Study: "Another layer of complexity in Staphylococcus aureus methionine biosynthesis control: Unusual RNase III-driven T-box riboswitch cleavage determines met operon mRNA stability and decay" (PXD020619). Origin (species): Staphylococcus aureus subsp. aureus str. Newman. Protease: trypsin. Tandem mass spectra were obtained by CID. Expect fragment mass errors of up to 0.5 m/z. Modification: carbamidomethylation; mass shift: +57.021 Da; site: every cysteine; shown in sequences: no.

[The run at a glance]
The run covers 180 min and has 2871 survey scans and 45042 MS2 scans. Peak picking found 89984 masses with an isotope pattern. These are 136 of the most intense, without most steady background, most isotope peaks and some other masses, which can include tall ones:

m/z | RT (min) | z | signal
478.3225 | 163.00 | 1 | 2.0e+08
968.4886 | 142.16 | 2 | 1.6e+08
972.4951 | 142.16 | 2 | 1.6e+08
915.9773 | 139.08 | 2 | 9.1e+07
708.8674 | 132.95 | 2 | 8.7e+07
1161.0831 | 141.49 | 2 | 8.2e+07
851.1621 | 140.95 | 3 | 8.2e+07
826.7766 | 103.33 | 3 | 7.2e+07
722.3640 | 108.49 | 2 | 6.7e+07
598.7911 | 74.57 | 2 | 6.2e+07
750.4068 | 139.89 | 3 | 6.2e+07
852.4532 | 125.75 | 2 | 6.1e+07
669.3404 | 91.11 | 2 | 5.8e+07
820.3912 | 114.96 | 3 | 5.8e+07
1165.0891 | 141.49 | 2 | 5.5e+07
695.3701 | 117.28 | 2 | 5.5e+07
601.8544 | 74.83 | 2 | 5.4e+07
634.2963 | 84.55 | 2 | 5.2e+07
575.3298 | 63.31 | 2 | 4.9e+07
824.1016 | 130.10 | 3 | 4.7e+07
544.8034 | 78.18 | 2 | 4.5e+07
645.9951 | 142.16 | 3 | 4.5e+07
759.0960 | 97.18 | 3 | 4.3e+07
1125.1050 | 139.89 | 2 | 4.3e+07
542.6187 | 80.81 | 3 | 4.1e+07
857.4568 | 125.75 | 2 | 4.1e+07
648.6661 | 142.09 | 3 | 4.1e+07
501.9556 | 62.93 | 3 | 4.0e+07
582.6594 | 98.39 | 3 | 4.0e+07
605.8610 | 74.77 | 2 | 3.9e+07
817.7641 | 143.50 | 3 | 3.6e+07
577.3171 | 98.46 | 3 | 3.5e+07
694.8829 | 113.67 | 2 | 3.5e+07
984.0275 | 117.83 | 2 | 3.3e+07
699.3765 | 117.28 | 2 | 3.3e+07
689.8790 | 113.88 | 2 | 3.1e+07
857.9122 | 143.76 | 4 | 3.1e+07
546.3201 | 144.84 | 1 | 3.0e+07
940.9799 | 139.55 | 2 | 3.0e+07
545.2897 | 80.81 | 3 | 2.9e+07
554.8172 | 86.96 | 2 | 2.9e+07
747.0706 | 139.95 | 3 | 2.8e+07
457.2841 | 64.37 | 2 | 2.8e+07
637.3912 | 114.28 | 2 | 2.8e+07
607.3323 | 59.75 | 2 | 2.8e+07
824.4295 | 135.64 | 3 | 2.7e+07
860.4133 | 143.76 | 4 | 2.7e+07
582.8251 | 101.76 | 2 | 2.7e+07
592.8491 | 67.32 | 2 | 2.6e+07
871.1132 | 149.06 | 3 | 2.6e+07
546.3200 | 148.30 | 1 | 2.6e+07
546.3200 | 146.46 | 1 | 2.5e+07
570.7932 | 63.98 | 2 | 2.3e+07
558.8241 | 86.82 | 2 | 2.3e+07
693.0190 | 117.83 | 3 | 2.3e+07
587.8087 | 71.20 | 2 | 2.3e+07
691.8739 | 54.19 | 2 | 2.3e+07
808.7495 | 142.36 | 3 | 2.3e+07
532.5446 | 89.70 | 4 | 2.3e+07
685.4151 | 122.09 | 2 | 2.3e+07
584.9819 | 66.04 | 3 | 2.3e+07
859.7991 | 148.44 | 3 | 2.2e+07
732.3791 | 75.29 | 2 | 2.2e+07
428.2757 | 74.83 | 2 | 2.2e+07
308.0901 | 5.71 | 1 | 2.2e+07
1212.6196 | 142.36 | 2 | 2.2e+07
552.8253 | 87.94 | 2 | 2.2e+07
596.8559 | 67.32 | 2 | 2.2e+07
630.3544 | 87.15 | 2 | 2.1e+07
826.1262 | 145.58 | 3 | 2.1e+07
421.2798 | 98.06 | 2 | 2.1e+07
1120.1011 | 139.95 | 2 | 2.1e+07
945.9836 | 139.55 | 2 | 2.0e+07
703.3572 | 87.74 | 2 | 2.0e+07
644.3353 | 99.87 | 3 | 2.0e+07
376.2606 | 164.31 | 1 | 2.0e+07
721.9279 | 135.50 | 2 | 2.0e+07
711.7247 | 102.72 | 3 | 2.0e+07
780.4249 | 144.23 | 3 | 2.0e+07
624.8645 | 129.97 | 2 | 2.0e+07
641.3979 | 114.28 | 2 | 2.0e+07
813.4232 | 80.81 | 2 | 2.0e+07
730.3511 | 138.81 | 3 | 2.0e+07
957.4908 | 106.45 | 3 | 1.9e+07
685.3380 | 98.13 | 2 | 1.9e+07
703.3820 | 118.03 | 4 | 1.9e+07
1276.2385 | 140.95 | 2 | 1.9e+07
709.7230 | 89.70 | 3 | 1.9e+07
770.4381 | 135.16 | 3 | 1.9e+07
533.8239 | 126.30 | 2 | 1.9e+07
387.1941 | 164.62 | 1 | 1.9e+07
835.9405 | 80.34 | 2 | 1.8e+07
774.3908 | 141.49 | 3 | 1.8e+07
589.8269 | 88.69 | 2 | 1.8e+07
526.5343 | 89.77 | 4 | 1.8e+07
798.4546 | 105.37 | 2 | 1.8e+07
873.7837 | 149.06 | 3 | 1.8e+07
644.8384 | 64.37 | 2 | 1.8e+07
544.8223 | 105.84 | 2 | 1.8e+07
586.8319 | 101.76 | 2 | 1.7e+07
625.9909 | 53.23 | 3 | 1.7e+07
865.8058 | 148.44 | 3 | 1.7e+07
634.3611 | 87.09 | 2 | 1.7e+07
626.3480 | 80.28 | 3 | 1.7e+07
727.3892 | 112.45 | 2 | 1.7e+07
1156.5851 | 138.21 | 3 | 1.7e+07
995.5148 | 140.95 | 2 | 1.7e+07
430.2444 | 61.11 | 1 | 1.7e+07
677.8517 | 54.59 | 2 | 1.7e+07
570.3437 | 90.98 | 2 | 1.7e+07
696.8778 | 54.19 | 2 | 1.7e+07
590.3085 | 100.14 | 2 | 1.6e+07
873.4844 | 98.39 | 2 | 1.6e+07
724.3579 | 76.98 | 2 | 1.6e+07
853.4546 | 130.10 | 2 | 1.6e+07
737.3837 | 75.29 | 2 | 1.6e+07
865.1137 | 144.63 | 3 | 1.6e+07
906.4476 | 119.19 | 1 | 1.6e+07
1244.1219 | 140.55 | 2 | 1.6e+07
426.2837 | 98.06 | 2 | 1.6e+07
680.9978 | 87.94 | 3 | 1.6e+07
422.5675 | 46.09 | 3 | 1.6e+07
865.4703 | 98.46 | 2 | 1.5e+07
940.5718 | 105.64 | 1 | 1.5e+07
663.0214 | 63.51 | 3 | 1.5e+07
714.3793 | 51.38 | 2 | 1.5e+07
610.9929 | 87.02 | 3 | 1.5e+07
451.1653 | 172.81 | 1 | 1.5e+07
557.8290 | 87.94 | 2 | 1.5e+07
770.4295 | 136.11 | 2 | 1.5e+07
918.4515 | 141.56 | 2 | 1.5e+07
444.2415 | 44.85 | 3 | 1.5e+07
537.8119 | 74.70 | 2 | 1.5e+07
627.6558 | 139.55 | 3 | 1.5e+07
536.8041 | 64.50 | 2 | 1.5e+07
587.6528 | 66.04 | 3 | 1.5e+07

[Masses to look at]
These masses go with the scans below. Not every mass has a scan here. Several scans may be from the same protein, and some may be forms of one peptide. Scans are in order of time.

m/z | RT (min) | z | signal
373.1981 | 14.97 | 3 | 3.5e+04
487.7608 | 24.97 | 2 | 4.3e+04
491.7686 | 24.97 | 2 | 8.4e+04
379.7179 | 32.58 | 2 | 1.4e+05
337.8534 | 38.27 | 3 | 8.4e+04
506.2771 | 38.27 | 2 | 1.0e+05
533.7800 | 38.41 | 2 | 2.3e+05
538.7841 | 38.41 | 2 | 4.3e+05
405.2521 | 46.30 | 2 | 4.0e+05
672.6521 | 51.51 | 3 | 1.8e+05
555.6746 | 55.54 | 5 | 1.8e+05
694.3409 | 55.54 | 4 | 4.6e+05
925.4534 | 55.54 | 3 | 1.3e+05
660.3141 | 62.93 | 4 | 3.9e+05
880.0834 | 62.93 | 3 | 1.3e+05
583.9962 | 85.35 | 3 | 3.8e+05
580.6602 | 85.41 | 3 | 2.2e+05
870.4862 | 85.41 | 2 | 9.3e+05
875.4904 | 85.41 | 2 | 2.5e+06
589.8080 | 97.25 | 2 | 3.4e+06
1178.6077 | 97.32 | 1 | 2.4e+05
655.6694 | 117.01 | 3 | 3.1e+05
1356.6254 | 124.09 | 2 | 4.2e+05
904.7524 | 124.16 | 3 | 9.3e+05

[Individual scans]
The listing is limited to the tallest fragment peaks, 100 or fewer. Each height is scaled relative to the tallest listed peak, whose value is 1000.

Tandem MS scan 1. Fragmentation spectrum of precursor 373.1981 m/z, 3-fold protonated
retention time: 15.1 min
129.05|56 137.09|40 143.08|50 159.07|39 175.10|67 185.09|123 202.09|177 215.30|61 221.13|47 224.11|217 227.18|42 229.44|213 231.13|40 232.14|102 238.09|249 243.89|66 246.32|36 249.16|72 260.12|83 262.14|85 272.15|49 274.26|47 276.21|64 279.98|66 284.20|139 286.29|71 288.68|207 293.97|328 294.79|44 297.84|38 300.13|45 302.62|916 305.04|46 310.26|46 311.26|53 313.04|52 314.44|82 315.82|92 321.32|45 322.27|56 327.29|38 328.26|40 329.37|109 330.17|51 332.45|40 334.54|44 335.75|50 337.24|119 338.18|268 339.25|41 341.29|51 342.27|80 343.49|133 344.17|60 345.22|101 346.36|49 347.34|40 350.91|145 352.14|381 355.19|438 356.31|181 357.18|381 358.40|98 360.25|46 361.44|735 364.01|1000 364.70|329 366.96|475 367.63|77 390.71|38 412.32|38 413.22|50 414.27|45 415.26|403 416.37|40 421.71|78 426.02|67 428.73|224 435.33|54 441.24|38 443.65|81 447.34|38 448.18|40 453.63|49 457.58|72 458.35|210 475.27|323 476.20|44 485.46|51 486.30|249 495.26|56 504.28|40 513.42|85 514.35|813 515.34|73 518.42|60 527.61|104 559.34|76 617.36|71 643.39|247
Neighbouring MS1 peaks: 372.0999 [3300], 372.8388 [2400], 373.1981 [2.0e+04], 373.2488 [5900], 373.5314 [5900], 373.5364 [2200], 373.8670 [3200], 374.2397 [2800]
Fragment ions: y1 at 185.09 | y2 at 284.20 | y3 at 415.26 | y4 at 514.35 | y5 at 643.39 | b2 at 224.11 | b3 at 338.18 | b4 at 475.27 | b4(2+) at 238.09 | b5(2+) at 302.62 | b6(2+) at 352.14 | b8-18(2+) at 458.35 | y3 isotope at 416.37 | y4 isotope at 515.34
Proposed peptide: R[+10.0083]GNHEVMVR[+10.0083]
Certainty: 99%
Source protein: Aconitate hydratase A (acnA, P63433)

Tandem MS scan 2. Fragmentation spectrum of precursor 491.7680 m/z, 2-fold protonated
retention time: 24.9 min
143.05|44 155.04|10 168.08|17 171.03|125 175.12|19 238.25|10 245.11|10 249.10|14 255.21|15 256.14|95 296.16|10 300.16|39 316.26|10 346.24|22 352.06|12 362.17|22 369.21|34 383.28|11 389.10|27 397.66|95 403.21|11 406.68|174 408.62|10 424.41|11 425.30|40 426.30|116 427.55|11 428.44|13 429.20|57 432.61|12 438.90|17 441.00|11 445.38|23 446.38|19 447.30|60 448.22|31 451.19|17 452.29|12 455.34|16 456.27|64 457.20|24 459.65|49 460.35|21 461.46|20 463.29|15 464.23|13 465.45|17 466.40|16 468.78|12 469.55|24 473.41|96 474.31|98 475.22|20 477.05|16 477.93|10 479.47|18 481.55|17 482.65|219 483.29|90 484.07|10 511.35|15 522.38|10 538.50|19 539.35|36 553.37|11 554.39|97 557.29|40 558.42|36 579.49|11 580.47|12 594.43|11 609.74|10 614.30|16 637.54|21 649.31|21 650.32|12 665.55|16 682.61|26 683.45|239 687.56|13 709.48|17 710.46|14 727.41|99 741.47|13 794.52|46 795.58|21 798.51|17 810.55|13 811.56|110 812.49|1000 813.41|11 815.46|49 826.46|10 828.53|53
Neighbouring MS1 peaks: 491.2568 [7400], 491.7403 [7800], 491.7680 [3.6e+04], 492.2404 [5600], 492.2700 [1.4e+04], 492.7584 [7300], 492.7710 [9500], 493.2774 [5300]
Fragment ions: y2 at 256.14 | y3 at 369.21 | y4 at 426.30 | y5 at 554.39 | y6 at 683.45 | y7 at 812.49 | y7(2+) at 406.68 | y8(2+) at 456.27 | b2 at 171.03 | b3 at 300.16 | b4 at 429.20 | b5 at 557.29 | b7 at 727.41 | b8 at 828.53 | y7-18 at 794.52 | b5-18 at 539.35 | a2 at 143.05 | parent-18(2+) at 482.65 | y7-18 isotope at 795.58 | y7 isotope at 813.41
Proposed peptide: AVEEQGITK[+8.0142]
Certainty: 99%
Source protein: Aconitate hydratase A (acnA, P63433)

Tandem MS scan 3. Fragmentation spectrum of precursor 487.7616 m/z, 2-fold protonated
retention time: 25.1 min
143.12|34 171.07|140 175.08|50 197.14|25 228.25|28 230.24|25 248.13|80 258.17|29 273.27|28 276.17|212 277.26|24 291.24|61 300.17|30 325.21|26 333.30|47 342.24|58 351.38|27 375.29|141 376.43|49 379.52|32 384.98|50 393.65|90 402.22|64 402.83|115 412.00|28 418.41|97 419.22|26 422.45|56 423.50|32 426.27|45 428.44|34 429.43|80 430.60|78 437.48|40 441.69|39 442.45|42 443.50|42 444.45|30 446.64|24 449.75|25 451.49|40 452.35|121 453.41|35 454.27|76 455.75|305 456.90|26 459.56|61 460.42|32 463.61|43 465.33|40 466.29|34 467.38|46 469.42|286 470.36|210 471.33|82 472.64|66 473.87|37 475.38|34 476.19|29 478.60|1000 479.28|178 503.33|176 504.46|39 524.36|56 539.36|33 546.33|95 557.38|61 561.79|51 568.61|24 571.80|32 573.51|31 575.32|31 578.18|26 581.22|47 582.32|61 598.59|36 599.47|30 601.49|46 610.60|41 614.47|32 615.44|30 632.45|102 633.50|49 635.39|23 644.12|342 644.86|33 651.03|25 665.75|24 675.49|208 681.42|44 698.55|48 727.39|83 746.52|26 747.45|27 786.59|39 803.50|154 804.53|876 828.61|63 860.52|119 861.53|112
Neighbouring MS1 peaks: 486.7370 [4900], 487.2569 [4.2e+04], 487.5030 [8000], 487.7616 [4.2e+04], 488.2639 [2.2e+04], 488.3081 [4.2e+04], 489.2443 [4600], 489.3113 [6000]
Compared with scan 2, the neutral mass is about 8.01 Da lighter. Shared peaks include that scan's b2, b3, b5, b7 and b8. Shifted by that mass: scan 2's y2 to 248.13, y4 to 418.41, y5 to 546.33, y6 to 675.49, y7 to 804.53.
Fragment ions: y2 at 248.13 | y4 at 418.41 | y5 at 546.33 | y6 at 675.49 | y7 at 804.53 | y7(2+) at 402.83 | y8(2+) at 452.35 | b2 at 171.07 | b3 at 300.17 | b5 at 557.38 | b6 at 614.47 | b7 at 727.39 | b8 at 828.61 | b5-18 at 539.36 | parent-18(2+) at 478.60 | y4 isotope at 419.22
Proposed peptide: AVEEQGITK
Certainty: 99%
Source protein: Aconitate hydratase A (acnA, P63433)

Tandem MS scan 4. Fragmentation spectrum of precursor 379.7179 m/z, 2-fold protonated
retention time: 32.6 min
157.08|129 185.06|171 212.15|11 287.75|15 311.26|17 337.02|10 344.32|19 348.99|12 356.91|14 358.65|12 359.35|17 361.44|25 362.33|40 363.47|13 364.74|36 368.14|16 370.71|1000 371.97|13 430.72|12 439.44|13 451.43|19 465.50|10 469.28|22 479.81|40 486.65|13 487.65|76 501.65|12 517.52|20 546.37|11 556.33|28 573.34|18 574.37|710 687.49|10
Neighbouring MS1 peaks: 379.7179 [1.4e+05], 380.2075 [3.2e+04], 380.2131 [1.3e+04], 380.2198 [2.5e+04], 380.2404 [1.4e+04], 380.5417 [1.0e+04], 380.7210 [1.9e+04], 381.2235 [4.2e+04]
Fragment ions: y5 at 574.37 | b2 at 185.06 | y4-18 at 469.28 | y5-18 at 556.33 | a2 at 157.08 | parent-18(2+) at 370.71
Proposed peptide: ALSQFGK[+8.0142]
Certainty: 99%
Source protein: Aconitate hydratase A (acnA, P63433)

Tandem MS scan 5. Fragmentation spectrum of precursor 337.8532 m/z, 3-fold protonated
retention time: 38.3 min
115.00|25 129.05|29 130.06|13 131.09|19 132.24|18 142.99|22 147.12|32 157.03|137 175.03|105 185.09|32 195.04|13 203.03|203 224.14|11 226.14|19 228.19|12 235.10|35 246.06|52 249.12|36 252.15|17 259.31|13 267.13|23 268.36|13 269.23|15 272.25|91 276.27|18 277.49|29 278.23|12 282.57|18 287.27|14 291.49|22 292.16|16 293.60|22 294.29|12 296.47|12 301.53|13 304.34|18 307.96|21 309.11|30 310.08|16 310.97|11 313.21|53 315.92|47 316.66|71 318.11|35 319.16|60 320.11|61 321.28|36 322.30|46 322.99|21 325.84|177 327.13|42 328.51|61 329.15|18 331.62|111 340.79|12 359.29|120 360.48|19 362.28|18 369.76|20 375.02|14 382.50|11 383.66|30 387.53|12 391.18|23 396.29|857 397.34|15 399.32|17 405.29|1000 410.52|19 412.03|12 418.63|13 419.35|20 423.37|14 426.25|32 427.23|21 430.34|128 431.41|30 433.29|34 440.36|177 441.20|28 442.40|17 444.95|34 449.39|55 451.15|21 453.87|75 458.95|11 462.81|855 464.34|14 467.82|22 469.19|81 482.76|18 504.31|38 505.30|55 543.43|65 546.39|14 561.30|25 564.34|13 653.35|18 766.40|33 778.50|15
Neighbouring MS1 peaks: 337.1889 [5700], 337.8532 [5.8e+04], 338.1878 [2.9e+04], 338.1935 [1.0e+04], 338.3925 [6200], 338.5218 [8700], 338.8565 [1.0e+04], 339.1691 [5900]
Fragment ions: y1 at 147.12 | y3 at 359.29 | y4 at 430.34 | y5 at 543.43 | y5(2+) at 272.25 | y7(2+) at 405.29 | y8(2+) at 462.81 | b2 at 203.03 | b4 at 469.19 | b4(2+) at 235.10 | b6(2+) at 327.13 | b7 at 766.40 | b8(2+) at 433.29 | y7-18(2+) at 396.29 | b2-18 at 185.09 | b4-18 at 451.15 | a2 at 175.03 | y3 isotope at 360.48 | y4 isotope at 431.41
Proposed peptide: SDEHIALVK
Certainty: 99%
Source protein: Aconitate hydratase A (acnA, P63433)

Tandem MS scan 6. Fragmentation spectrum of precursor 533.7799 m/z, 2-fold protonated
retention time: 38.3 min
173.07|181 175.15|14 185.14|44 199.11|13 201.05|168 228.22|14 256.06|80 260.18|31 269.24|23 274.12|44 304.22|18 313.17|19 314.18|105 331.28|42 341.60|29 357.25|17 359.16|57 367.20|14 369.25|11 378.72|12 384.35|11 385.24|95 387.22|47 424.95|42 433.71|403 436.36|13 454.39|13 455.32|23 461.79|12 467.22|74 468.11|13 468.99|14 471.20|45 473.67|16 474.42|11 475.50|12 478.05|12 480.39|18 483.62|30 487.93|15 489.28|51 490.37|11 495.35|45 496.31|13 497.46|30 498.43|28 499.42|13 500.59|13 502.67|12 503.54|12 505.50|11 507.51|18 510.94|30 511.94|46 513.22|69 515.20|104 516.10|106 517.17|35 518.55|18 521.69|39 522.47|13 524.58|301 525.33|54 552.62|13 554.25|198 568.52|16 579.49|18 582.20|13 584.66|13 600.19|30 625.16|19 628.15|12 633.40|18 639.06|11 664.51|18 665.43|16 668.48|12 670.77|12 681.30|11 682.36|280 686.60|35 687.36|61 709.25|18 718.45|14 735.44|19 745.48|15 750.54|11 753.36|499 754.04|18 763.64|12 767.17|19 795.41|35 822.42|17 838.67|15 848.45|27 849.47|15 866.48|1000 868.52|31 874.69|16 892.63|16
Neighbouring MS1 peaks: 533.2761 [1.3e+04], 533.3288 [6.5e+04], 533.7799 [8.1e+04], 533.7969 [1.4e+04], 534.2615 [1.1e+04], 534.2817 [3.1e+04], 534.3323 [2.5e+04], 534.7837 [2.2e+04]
Fragment ions: y3 at 467.22 | y4 at 554.25 | y5 at 682.36 | y6 at 753.36 | y7 at 866.48 | y7(2+) at 433.71 | b2 at 201.05 | b3 at 314.18 | b4 at 385.24 | b5 at 513.22 | b6 at 600.19 | y7-18 at 848.45 | b5-18 at 495.35 | a2 at 173.07 | parent-18(2+) at 524.58 | y3 isotope at 468.11 | y7-18 isotope at 849.47
Proposed peptide: TVIAQSYER
Certainty: 99%
Source protein: Aconitate hydratase A (acnA, P63433)

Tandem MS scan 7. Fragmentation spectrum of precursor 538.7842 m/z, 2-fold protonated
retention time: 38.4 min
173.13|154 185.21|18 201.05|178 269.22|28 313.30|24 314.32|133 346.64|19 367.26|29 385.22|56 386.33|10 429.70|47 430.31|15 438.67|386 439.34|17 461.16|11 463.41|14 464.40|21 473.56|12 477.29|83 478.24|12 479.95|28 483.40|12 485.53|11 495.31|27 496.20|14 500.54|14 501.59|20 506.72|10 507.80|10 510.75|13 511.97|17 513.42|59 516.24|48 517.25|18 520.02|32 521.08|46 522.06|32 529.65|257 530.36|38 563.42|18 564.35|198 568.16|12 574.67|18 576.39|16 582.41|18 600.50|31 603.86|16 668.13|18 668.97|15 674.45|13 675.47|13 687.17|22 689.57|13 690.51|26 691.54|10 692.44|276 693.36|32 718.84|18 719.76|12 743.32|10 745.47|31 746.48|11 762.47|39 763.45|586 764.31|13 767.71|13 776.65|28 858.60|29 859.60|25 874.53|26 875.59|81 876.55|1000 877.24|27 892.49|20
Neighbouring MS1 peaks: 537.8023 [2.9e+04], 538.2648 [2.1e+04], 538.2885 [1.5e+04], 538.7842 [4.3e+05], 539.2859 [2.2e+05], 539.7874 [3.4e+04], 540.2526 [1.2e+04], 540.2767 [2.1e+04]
Relative to scan 6, this peptide measures about 10.01 Da heavier. The peaks in common include scan 6's b2, b4, b5 and b6. Shifted by that mass: scan 6's y3 to 477.29, y4 to 564.35, y5 to 692.44, y6 to 763.45, y7 to 876.55.
Fragment ions: y3 at 477.29 | y4 at 564.35 | y5 at 692.44 | y6 at 763.45 | y7 at 876.55 | y7(2+) at 438.67 | b2 at 201.05 | b4 at 385.22 | b5 at 513.42 | b6 at 600.50 | b8 at 892.49 | y7-18 at 858.60 | b4-18 at 367.26 | b5-18 at 495.31 | b8-18 at 874.53 | b8-17 at 875.59 | a2 at 173.13 | b3 or y2 at 314.32 | parent-18(2+) at 529.65 | b4 isotope at 386.33 | y3 isotope at 478.24 | y5 isotope at 693.36 | y6 isotope at 764.31
Proposed peptide: TVIAQSYER[+10.0083]
Certainty: 99%
Source protein: Aconitate hydratase A (acnA, P63433)

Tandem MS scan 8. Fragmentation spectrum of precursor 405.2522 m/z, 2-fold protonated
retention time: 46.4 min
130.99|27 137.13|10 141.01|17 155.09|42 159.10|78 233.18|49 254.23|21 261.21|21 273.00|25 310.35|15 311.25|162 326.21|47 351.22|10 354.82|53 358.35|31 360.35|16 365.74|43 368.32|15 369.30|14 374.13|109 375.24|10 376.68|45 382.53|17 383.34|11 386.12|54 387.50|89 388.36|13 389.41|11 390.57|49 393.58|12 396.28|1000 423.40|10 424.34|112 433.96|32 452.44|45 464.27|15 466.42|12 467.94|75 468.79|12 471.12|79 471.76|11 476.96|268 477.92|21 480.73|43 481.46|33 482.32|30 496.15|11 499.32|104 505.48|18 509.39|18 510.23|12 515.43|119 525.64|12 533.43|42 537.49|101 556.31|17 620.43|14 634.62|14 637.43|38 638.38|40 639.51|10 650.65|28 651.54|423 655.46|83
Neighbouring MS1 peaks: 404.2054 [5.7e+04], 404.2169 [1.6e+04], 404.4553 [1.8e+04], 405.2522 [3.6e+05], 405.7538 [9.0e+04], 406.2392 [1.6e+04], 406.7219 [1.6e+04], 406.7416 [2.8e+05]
Fragment ions: y1 at 155.09 | y2 at 254.23 | y3 at 311.25 | y4 at 424.34 | y5 at 537.49 | y6 at 651.54 | y6(2+) at 326.21 | b2 at 159.10 | b5 at 499.32 | b7 at 655.46 | b7-18 at 637.43 | b7-17 at 638.38 | parent-18(2+) at 396.28 | b7-17 isotope at 639.51
Proposed peptide: GTNLLGVK[+8.0142]
Certainty: 99%
Source protein: Aconitate hydratase A (acnA, P63433)

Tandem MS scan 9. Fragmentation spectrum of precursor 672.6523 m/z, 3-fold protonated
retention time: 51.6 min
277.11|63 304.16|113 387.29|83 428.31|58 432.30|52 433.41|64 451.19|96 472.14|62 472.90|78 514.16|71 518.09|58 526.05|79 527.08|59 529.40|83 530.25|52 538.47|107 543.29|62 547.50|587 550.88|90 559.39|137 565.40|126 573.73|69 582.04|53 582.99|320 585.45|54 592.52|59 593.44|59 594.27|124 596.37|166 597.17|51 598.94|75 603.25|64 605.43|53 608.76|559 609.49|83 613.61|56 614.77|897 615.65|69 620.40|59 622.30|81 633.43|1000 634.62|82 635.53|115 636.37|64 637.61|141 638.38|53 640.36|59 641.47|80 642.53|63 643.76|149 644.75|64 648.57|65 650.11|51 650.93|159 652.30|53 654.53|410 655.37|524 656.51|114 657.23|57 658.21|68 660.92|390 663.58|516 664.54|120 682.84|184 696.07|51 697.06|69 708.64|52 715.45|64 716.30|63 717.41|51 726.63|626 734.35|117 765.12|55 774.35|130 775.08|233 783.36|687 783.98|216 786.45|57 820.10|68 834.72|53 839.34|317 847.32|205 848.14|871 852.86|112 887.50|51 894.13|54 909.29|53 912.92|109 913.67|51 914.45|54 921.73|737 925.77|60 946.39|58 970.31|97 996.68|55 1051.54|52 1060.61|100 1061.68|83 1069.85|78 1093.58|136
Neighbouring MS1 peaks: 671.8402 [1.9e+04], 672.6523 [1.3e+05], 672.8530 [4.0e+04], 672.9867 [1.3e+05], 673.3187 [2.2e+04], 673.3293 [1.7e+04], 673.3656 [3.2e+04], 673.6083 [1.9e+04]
Fragment ions: y4 at 432.30 | y11 at 1093.58 | y11(2+) at 547.50 | y12(2+) at 582.99 | y13(2+) at 633.43 | y14(2+) at 682.84 | y15(2+) at 726.63 | y16(2+) at 783.36 | y17(2+) at 848.14 | y18(2+) at 921.73 | y18(3+) at 614.77 | y19(3+) at 643.76 | b4 at 451.19 | b5 at 565.40 | b6 at 652.30 | b3-18 at 304.16 | b7-17 at 734.35
Proposed peptide: SSFENSVTAPAGNQGHGLDK
Certainty: 99%
Source protein: Aconitate hydratase A (acnA, P63433)

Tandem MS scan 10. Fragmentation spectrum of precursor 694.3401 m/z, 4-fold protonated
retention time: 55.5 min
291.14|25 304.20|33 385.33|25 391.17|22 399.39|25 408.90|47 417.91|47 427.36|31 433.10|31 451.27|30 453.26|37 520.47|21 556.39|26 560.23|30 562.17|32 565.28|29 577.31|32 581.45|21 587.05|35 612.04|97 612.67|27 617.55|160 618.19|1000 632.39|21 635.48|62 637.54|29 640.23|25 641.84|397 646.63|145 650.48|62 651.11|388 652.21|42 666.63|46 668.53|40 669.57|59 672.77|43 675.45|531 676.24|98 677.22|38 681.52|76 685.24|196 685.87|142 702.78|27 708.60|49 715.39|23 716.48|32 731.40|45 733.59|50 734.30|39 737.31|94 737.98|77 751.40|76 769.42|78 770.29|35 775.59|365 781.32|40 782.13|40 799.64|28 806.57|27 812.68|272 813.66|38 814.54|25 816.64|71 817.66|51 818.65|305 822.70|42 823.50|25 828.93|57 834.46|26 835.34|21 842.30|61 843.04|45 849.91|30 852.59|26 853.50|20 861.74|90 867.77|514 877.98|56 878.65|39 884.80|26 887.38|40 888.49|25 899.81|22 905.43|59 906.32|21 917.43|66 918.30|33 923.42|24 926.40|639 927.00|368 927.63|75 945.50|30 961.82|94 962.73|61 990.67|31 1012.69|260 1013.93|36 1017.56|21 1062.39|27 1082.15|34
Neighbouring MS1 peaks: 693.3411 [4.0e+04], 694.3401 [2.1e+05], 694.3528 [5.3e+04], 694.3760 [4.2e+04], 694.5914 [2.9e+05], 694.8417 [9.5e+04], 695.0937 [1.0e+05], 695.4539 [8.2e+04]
Against scan 9, the neutral mass is about 758.40 Da heavier. Shared peaks include that scan's b4 and b5. Shifted by that mass, divided by the ion's charge: that scan's y11(2+) to 926.40 (y17(2+) here), y12(2+) to 961.82 (y18(2+) here), y13(2+) to 1012.69 (y19(2+) here), y18(3+) to 867.77 (y24(3+) here).
Fragment ions: y2 at 291.14 | y6 at 769.42 | y17(2+) at 926.40 | y17(3+) at 618.19 | y18(2+) at 961.82 | y18(3+) at 641.84 | y19(2+) at 1012.69 | y19(3+) at 675.45 | y22(3+) at 775.59 | y23(3+) at 818.65 | y24(3+) at 867.77 | b4 at 451.27 | b5 at 565.28 | b9 at 923.42 | y17-18(3+) at 612.04 | y6 isotope at 770.29
Proposed peptide: SSFENSVTAPAGNQGHGLDK[+8.0142]SEFDK[+8.0142]K[+8.0142]
Certainty: 99%
Source protein: Aconitate hydratase A (acnA, P63433)

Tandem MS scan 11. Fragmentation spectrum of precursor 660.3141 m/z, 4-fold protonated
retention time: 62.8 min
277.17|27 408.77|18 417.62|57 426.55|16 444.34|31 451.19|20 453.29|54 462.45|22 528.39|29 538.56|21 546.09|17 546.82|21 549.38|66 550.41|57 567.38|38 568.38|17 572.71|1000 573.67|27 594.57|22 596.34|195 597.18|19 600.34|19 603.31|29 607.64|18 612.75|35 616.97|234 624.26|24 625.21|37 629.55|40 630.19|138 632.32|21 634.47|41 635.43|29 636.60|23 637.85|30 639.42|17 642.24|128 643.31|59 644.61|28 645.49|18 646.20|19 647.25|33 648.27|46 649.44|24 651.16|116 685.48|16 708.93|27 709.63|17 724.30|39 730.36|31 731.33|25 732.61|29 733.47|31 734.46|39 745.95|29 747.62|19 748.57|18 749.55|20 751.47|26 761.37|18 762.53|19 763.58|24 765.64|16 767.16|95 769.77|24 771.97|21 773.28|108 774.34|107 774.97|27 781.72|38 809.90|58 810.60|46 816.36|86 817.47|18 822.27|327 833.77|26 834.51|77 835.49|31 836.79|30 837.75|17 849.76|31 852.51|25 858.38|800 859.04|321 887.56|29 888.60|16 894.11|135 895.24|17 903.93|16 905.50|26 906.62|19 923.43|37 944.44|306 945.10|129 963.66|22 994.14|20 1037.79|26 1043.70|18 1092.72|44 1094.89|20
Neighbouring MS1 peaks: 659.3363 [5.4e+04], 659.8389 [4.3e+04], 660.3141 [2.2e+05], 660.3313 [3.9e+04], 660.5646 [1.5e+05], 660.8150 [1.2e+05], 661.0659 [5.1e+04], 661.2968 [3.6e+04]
Compared with scan 10, the neutral mass is about 136.10 Da lighter. Shared peaks include that scan's b9. Moved by the same mass, divided by the ion's charge: scan 10's y17(2+) to 858.38 (y16(2+) here), y17(3+) to 572.71 (y16(3+) here), y18(2+) to 894.11 (y17(2+) here), y19(2+) to 944.44 (y18(2+) here), y19(3+) to 630.19 (y18(3+) here).
Fragment ions: y13(2+) at 745.95 | y15(2+) at 809.90 | y16(2+) at 858.38 | y16(3+) at 572.71 | y17(2+) at 894.11 | y18(2+) at 944.44 | y18(3+) at 630.19 | y22(3+) at 773.28 | y23(3+) at 822.27 | b8 at 852.51 | b9 at 923.43 | y22-18(3+) at 767.16 | y10(2+) or y17(3+) at 596.34
Proposed peptide: SSFENSVTAPAGNQGHGLDK[+8.0142]SEFDK[+8.0142]
Certainty: 99%
Source protein: Aconitate hydratase A (acnA, P63433)

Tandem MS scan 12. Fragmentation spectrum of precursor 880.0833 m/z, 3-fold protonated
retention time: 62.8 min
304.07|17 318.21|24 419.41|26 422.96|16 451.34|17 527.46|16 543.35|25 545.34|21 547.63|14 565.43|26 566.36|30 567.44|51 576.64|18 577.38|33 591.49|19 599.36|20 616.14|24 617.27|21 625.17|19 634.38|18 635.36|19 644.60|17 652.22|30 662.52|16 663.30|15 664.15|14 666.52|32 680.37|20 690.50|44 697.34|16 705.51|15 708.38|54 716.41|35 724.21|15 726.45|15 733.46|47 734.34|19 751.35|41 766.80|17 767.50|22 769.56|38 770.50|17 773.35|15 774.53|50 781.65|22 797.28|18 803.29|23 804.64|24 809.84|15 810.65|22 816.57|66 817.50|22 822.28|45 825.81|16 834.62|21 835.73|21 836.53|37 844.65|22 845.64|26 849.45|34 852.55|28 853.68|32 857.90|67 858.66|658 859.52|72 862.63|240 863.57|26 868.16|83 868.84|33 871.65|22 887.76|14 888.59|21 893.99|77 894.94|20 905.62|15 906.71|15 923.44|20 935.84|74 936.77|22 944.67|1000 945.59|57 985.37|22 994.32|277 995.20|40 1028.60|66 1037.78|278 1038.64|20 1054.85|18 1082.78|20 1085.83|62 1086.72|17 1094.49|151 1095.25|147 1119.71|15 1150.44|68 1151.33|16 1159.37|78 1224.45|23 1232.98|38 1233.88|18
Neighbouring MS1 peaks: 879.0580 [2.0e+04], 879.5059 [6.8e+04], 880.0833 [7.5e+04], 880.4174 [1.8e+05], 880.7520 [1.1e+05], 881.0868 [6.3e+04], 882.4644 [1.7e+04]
Same neutral mass as scan 11, in a different charge state and at about the same time. Shared peaks include scan 11's y16(2+), y17(2+) and y18(2+).
Fragment ions: y6 at 769.56 | y14(2+) at 774.53 | y16(2+) at 858.66 | y17(2+) at 893.99 | y18(2+) at 944.67 | y19(2+) at 994.32 | y20(2+) at 1037.78 | y21(2+) at 1094.49 | b6 at 652.22 | y6 isotope at 770.50
Proposed peptide: SSFENSVTAPAGNQGHGLDK[+8.0142]SEFDK[+8.0142]
Certainty: 99%
Source protein: Aconitate hydratase A (acnA, P63433)

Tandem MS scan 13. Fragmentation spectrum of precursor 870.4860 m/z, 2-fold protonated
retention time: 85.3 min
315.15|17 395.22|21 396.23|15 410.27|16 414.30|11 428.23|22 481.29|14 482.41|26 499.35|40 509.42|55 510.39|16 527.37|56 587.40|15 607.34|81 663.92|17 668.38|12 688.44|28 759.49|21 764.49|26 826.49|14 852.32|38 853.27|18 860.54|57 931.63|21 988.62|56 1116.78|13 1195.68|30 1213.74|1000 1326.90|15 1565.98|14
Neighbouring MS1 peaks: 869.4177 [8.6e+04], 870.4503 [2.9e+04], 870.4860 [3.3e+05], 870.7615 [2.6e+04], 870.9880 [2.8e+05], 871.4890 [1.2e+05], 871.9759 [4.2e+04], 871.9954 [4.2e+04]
Fragment ions: y5 at 587.40 | y6 at 688.44 | y7 at 759.49 | y8 at 860.54 | y9 at 931.63 | y10 at 988.62 | y12 at 1213.74 | y15(2+) at 764.49 | b4 at 414.30 | b5 at 527.37 | b16 at 1565.98 | y12-18 at 1195.68 | b5-18 at 509.42 | a5 at 499.35 | b6-17 or y12(2+) at 607.34
Proposed peptide: LVNSLPQGATATDLALR
Certainty: 99%
Source protein: Aconitate hydratase A (acnA, P63433)

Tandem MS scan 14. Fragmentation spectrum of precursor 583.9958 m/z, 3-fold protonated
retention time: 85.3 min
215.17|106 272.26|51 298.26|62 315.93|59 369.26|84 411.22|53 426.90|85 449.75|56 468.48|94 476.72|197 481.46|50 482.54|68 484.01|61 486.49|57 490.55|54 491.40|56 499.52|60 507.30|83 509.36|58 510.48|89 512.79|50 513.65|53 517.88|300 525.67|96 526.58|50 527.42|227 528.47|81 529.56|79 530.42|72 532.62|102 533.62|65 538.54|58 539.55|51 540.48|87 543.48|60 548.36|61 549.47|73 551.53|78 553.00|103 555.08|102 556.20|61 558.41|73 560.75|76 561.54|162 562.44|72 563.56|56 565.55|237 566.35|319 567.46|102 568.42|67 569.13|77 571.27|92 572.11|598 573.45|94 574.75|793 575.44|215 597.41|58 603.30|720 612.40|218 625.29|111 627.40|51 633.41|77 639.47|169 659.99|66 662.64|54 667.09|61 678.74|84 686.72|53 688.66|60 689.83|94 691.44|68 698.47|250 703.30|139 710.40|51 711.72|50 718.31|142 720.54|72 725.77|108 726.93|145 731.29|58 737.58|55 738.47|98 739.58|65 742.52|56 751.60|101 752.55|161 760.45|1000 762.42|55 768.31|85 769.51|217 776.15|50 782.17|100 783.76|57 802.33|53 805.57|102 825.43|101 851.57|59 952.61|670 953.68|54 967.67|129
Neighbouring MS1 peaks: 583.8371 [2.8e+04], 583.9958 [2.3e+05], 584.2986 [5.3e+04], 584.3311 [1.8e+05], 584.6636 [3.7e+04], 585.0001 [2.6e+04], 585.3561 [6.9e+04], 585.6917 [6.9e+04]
Against scan 13, this peptide measures about 10.01 Da heavier. Shared peaks include that scan's b5. Shifted by that mass: that scan's y5 to 597.41, y6 to 698.47.
Fragment ions: y2 at 298.26 | y3 at 369.26 | y5 at 597.41 | y6 at 698.47 | y12(2+) at 612.40 | b5 at 527.42 | b7 at 752.55 | b15(2+) at 726.93 | y7-18 at 751.60 | y15-18(2+) at 760.45 | b11-18(2+) at 517.88 | y7 or y15(2+) at 769.51 | b5 isotope at 528.47
Proposed peptide: LVNSLPQGATATDLALR[+10.0083]
Certainty: 99%
Source protein: Aconitate hydratase A (acnA, P63433)

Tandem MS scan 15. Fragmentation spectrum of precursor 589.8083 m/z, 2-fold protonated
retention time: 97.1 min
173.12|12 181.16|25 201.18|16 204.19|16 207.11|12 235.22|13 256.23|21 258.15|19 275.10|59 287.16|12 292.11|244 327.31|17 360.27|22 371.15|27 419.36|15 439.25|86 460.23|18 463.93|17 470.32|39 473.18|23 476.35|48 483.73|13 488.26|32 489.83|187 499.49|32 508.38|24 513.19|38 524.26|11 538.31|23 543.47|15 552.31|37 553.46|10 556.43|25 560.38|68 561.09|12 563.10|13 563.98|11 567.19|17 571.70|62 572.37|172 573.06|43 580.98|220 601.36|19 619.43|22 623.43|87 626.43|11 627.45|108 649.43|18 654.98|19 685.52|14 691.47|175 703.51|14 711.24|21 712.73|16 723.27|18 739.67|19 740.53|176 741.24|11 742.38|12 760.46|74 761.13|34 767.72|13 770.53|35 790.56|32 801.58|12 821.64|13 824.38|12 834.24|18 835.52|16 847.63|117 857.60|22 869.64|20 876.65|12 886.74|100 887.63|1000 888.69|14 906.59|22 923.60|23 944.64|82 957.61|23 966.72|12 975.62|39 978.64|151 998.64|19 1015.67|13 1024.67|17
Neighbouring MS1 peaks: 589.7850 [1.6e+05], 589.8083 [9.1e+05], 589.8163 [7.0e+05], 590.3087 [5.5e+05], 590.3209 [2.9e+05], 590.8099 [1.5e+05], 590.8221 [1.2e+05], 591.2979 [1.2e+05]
Fragment ions: y2 at 256.23 | y4 at 513.19 | y5 at 627.45 | y6 at 740.53 | y7 at 887.63 | y8(2+) at 508.38 | b2 at 292.11 | b3 at 439.25 | b4 at 552.31 | b7 at 923.60 | y7-18 at 869.64 | b2-17 at 275.10 | b7-17 at 906.59 | parent-18(2+) at 580.98 | b4 isotope at 553.46 | y7 isotope at 888.69
Proposed peptide: YQFLNWATK[+8.0142]
Certainty: 99%
Source protein: Aconitate hydratase A (acnA, P63433)

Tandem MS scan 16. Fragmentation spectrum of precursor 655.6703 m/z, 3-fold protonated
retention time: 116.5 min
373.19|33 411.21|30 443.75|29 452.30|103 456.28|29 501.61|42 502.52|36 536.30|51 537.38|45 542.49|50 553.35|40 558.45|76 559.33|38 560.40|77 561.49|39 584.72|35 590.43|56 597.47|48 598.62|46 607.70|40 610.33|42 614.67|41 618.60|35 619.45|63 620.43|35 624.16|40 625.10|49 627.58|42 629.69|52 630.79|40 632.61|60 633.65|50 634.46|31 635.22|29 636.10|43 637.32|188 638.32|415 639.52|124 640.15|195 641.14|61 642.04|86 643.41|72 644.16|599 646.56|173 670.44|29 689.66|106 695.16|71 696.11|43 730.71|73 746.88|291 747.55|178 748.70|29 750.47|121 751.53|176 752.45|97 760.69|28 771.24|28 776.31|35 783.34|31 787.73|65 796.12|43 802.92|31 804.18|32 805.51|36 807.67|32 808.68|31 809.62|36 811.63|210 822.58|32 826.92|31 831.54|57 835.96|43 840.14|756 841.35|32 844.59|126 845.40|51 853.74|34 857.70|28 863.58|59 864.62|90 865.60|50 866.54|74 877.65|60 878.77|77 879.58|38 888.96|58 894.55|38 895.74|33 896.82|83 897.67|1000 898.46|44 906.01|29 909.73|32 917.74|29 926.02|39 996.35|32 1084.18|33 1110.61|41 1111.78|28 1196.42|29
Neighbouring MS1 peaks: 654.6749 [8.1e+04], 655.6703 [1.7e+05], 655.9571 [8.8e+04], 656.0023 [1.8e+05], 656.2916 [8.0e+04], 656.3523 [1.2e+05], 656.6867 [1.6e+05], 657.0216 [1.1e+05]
Fragment ions: y4 at 452.30 | y5 at 638.32 | y6 at 751.53 | y7 at 866.54 | y10(2+) at 640.15 | y11(2+) at 689.66 | y12(2+) at 746.88 | y13(2+) at 811.63 | y14(2+) at 840.14 | y15(2+) at 897.67 | y5 isotope at 639.52 | y6 isotope at 752.45
Proposed peptide: GNDGEDVYLK[+8.0142]DIWPSIK[+8.0142]
Certainty: 99%
Source protein: Aconitate hydratase A (acnA, P63433)

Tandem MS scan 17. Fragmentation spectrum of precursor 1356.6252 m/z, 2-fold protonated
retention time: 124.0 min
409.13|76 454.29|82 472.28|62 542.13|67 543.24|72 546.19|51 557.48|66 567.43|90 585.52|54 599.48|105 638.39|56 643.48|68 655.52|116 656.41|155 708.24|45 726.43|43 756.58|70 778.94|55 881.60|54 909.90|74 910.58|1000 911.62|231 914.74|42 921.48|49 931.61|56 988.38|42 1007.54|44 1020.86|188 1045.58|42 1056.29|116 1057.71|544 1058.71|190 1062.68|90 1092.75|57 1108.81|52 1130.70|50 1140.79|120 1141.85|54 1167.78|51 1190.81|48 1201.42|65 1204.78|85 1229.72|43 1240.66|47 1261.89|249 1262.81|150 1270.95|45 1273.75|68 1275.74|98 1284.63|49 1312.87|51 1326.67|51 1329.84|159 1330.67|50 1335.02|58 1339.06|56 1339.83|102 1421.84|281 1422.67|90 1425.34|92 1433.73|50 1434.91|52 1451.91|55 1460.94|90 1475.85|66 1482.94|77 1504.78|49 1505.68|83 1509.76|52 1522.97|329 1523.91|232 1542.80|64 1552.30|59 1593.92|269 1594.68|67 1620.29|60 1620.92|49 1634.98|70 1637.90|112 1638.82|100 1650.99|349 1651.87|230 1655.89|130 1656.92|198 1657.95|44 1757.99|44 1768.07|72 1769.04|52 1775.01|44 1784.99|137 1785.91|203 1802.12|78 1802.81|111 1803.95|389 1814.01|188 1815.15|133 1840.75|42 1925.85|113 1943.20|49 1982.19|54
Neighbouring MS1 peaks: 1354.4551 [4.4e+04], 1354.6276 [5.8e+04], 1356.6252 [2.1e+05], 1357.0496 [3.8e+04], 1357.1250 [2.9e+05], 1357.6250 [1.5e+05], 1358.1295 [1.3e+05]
Fragment ions: y5 at 599.48 | y8 at 910.58 | y9 at 1057.71 | y10 at 1204.78 | y12 at 1421.84 | y13 at 1522.97 | y14 at 1593.92 | y15 at 1650.99 | y16 at 1814.01 | y18(2+) at 1020.86 | y19(2+) at 1056.29 | y23(2+) at 1270.95 | b10 at 1062.68 | b12 at 1190.81 | b14 at 1451.91 | b16 at 1655.89 | b17 at 1802.81 | y13-18 at 1504.78 | b5-17 at 454.29 | b6-17 at 585.52 | b7-18 at 655.52 | b7-17 at 656.41 | b9-18 at 881.60 | b10-17 at 1045.58 | b13-18 at 1273.75 | b14-18 at 1433.73 | b14-17 at 1434.91 | b16-18 at 1637.90 | b17-18 at 1784.99 | b17-17 at 1785.91 | b19-17 at 1982.19 | a17 at 1775.01 | y11 or y23-18(2+) at 1261.89 | y8 isotope at 911.62 | y9 isotope at 1058.71 | y12 isotope at 1422.67 | y13 isotope at 1523.91 | y15 isotope at 1651.87 | y16 isotope at 1815.15
Proposed peptide: ATIANMAPEYGATCGFFPVDDESLK[+8.0142]
Certainty: 99%
Source protein: Aconitate hydratase A (acnA, P63433)

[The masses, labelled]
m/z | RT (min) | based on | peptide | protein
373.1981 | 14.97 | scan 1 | R[+10.0083]GNHEVMVR[+10.0083] | acnA
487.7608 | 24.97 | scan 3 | AVEEQGITK | acnA
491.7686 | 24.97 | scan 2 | AVEEQGITK[+8.0142] | acnA
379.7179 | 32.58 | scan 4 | ALSQFGK[+8.0142] | acnA
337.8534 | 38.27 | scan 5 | SDEHIALVK | acnA
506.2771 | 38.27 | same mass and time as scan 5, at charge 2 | SDEHIALVK | acnA
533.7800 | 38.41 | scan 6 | TVIAQSYER | acnA
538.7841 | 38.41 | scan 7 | TVIAQSYER[+10.0083] | acnA
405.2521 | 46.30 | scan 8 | GTNLLGVK[+8.0142] | acnA
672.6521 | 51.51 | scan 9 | SSFENSVTAPAGNQGHGLDK | acnA
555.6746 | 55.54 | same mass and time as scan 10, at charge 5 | SSFENSVTAPAGNQGHGLDK[+8.0142]SEFDK[+8.0142]K[+8.0142] | acnA
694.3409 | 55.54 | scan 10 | SSFENSVTAPAGNQGHGLDK[+8.0142]SEFDK[+8.0142]K[+8.0142] | acnA
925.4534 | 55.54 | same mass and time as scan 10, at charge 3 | SSFENSVTAPAGNQGHGLDK[+8.0142]SEFDK[+8.0142]K[+8.0142] | acnA
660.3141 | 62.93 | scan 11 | SSFENSVTAPAGNQGHGLDK[+8.0142]SEFDK[+8.0142] | acnA
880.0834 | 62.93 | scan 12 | SSFENSVTAPAGNQGHGLDK[+8.0142]SEFDK[+8.0142] | acnA
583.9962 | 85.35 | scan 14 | LVNSLPQGATATDLALR[+10.0083] | acnA
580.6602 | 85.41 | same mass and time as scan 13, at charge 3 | LVNSLPQGATATDLALR | acnA
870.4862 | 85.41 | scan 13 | LVNSLPQGATATDLALR | acnA
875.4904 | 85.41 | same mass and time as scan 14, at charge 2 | LVNSLPQGATATDLALR[+10.0083] | acnA
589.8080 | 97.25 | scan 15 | YQFLNWATK[+8.0142] | acnA
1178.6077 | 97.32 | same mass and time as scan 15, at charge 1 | YQFLNWATK[+8.0142] | acnA
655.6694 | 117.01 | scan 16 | GNDGEDVYLK[+8.0142]DIWPSIK[+8.0142] | acnA
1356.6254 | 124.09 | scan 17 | ATIANMAPEYGATCGFFPVDDESLK[+8.0142] | acnA
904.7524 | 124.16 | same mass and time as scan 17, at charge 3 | ATIANMAPEYGATCGFFPVDDESLK[+8.0142] | acnA

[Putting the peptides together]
- Scans 1, 2, 3, 4, 5, 6, 7, 8, 9, 10, 11, 12, 13, 14, 15, 16 and 17: 13 peptides of Aconitate hydratase A (acnA, P63433). These scans cover residues 27-35, 66-72, 157-165, 254-270, 301-325, 333-341, 392-417, 584-600, 719-727 and 793-809 of its 901 residues.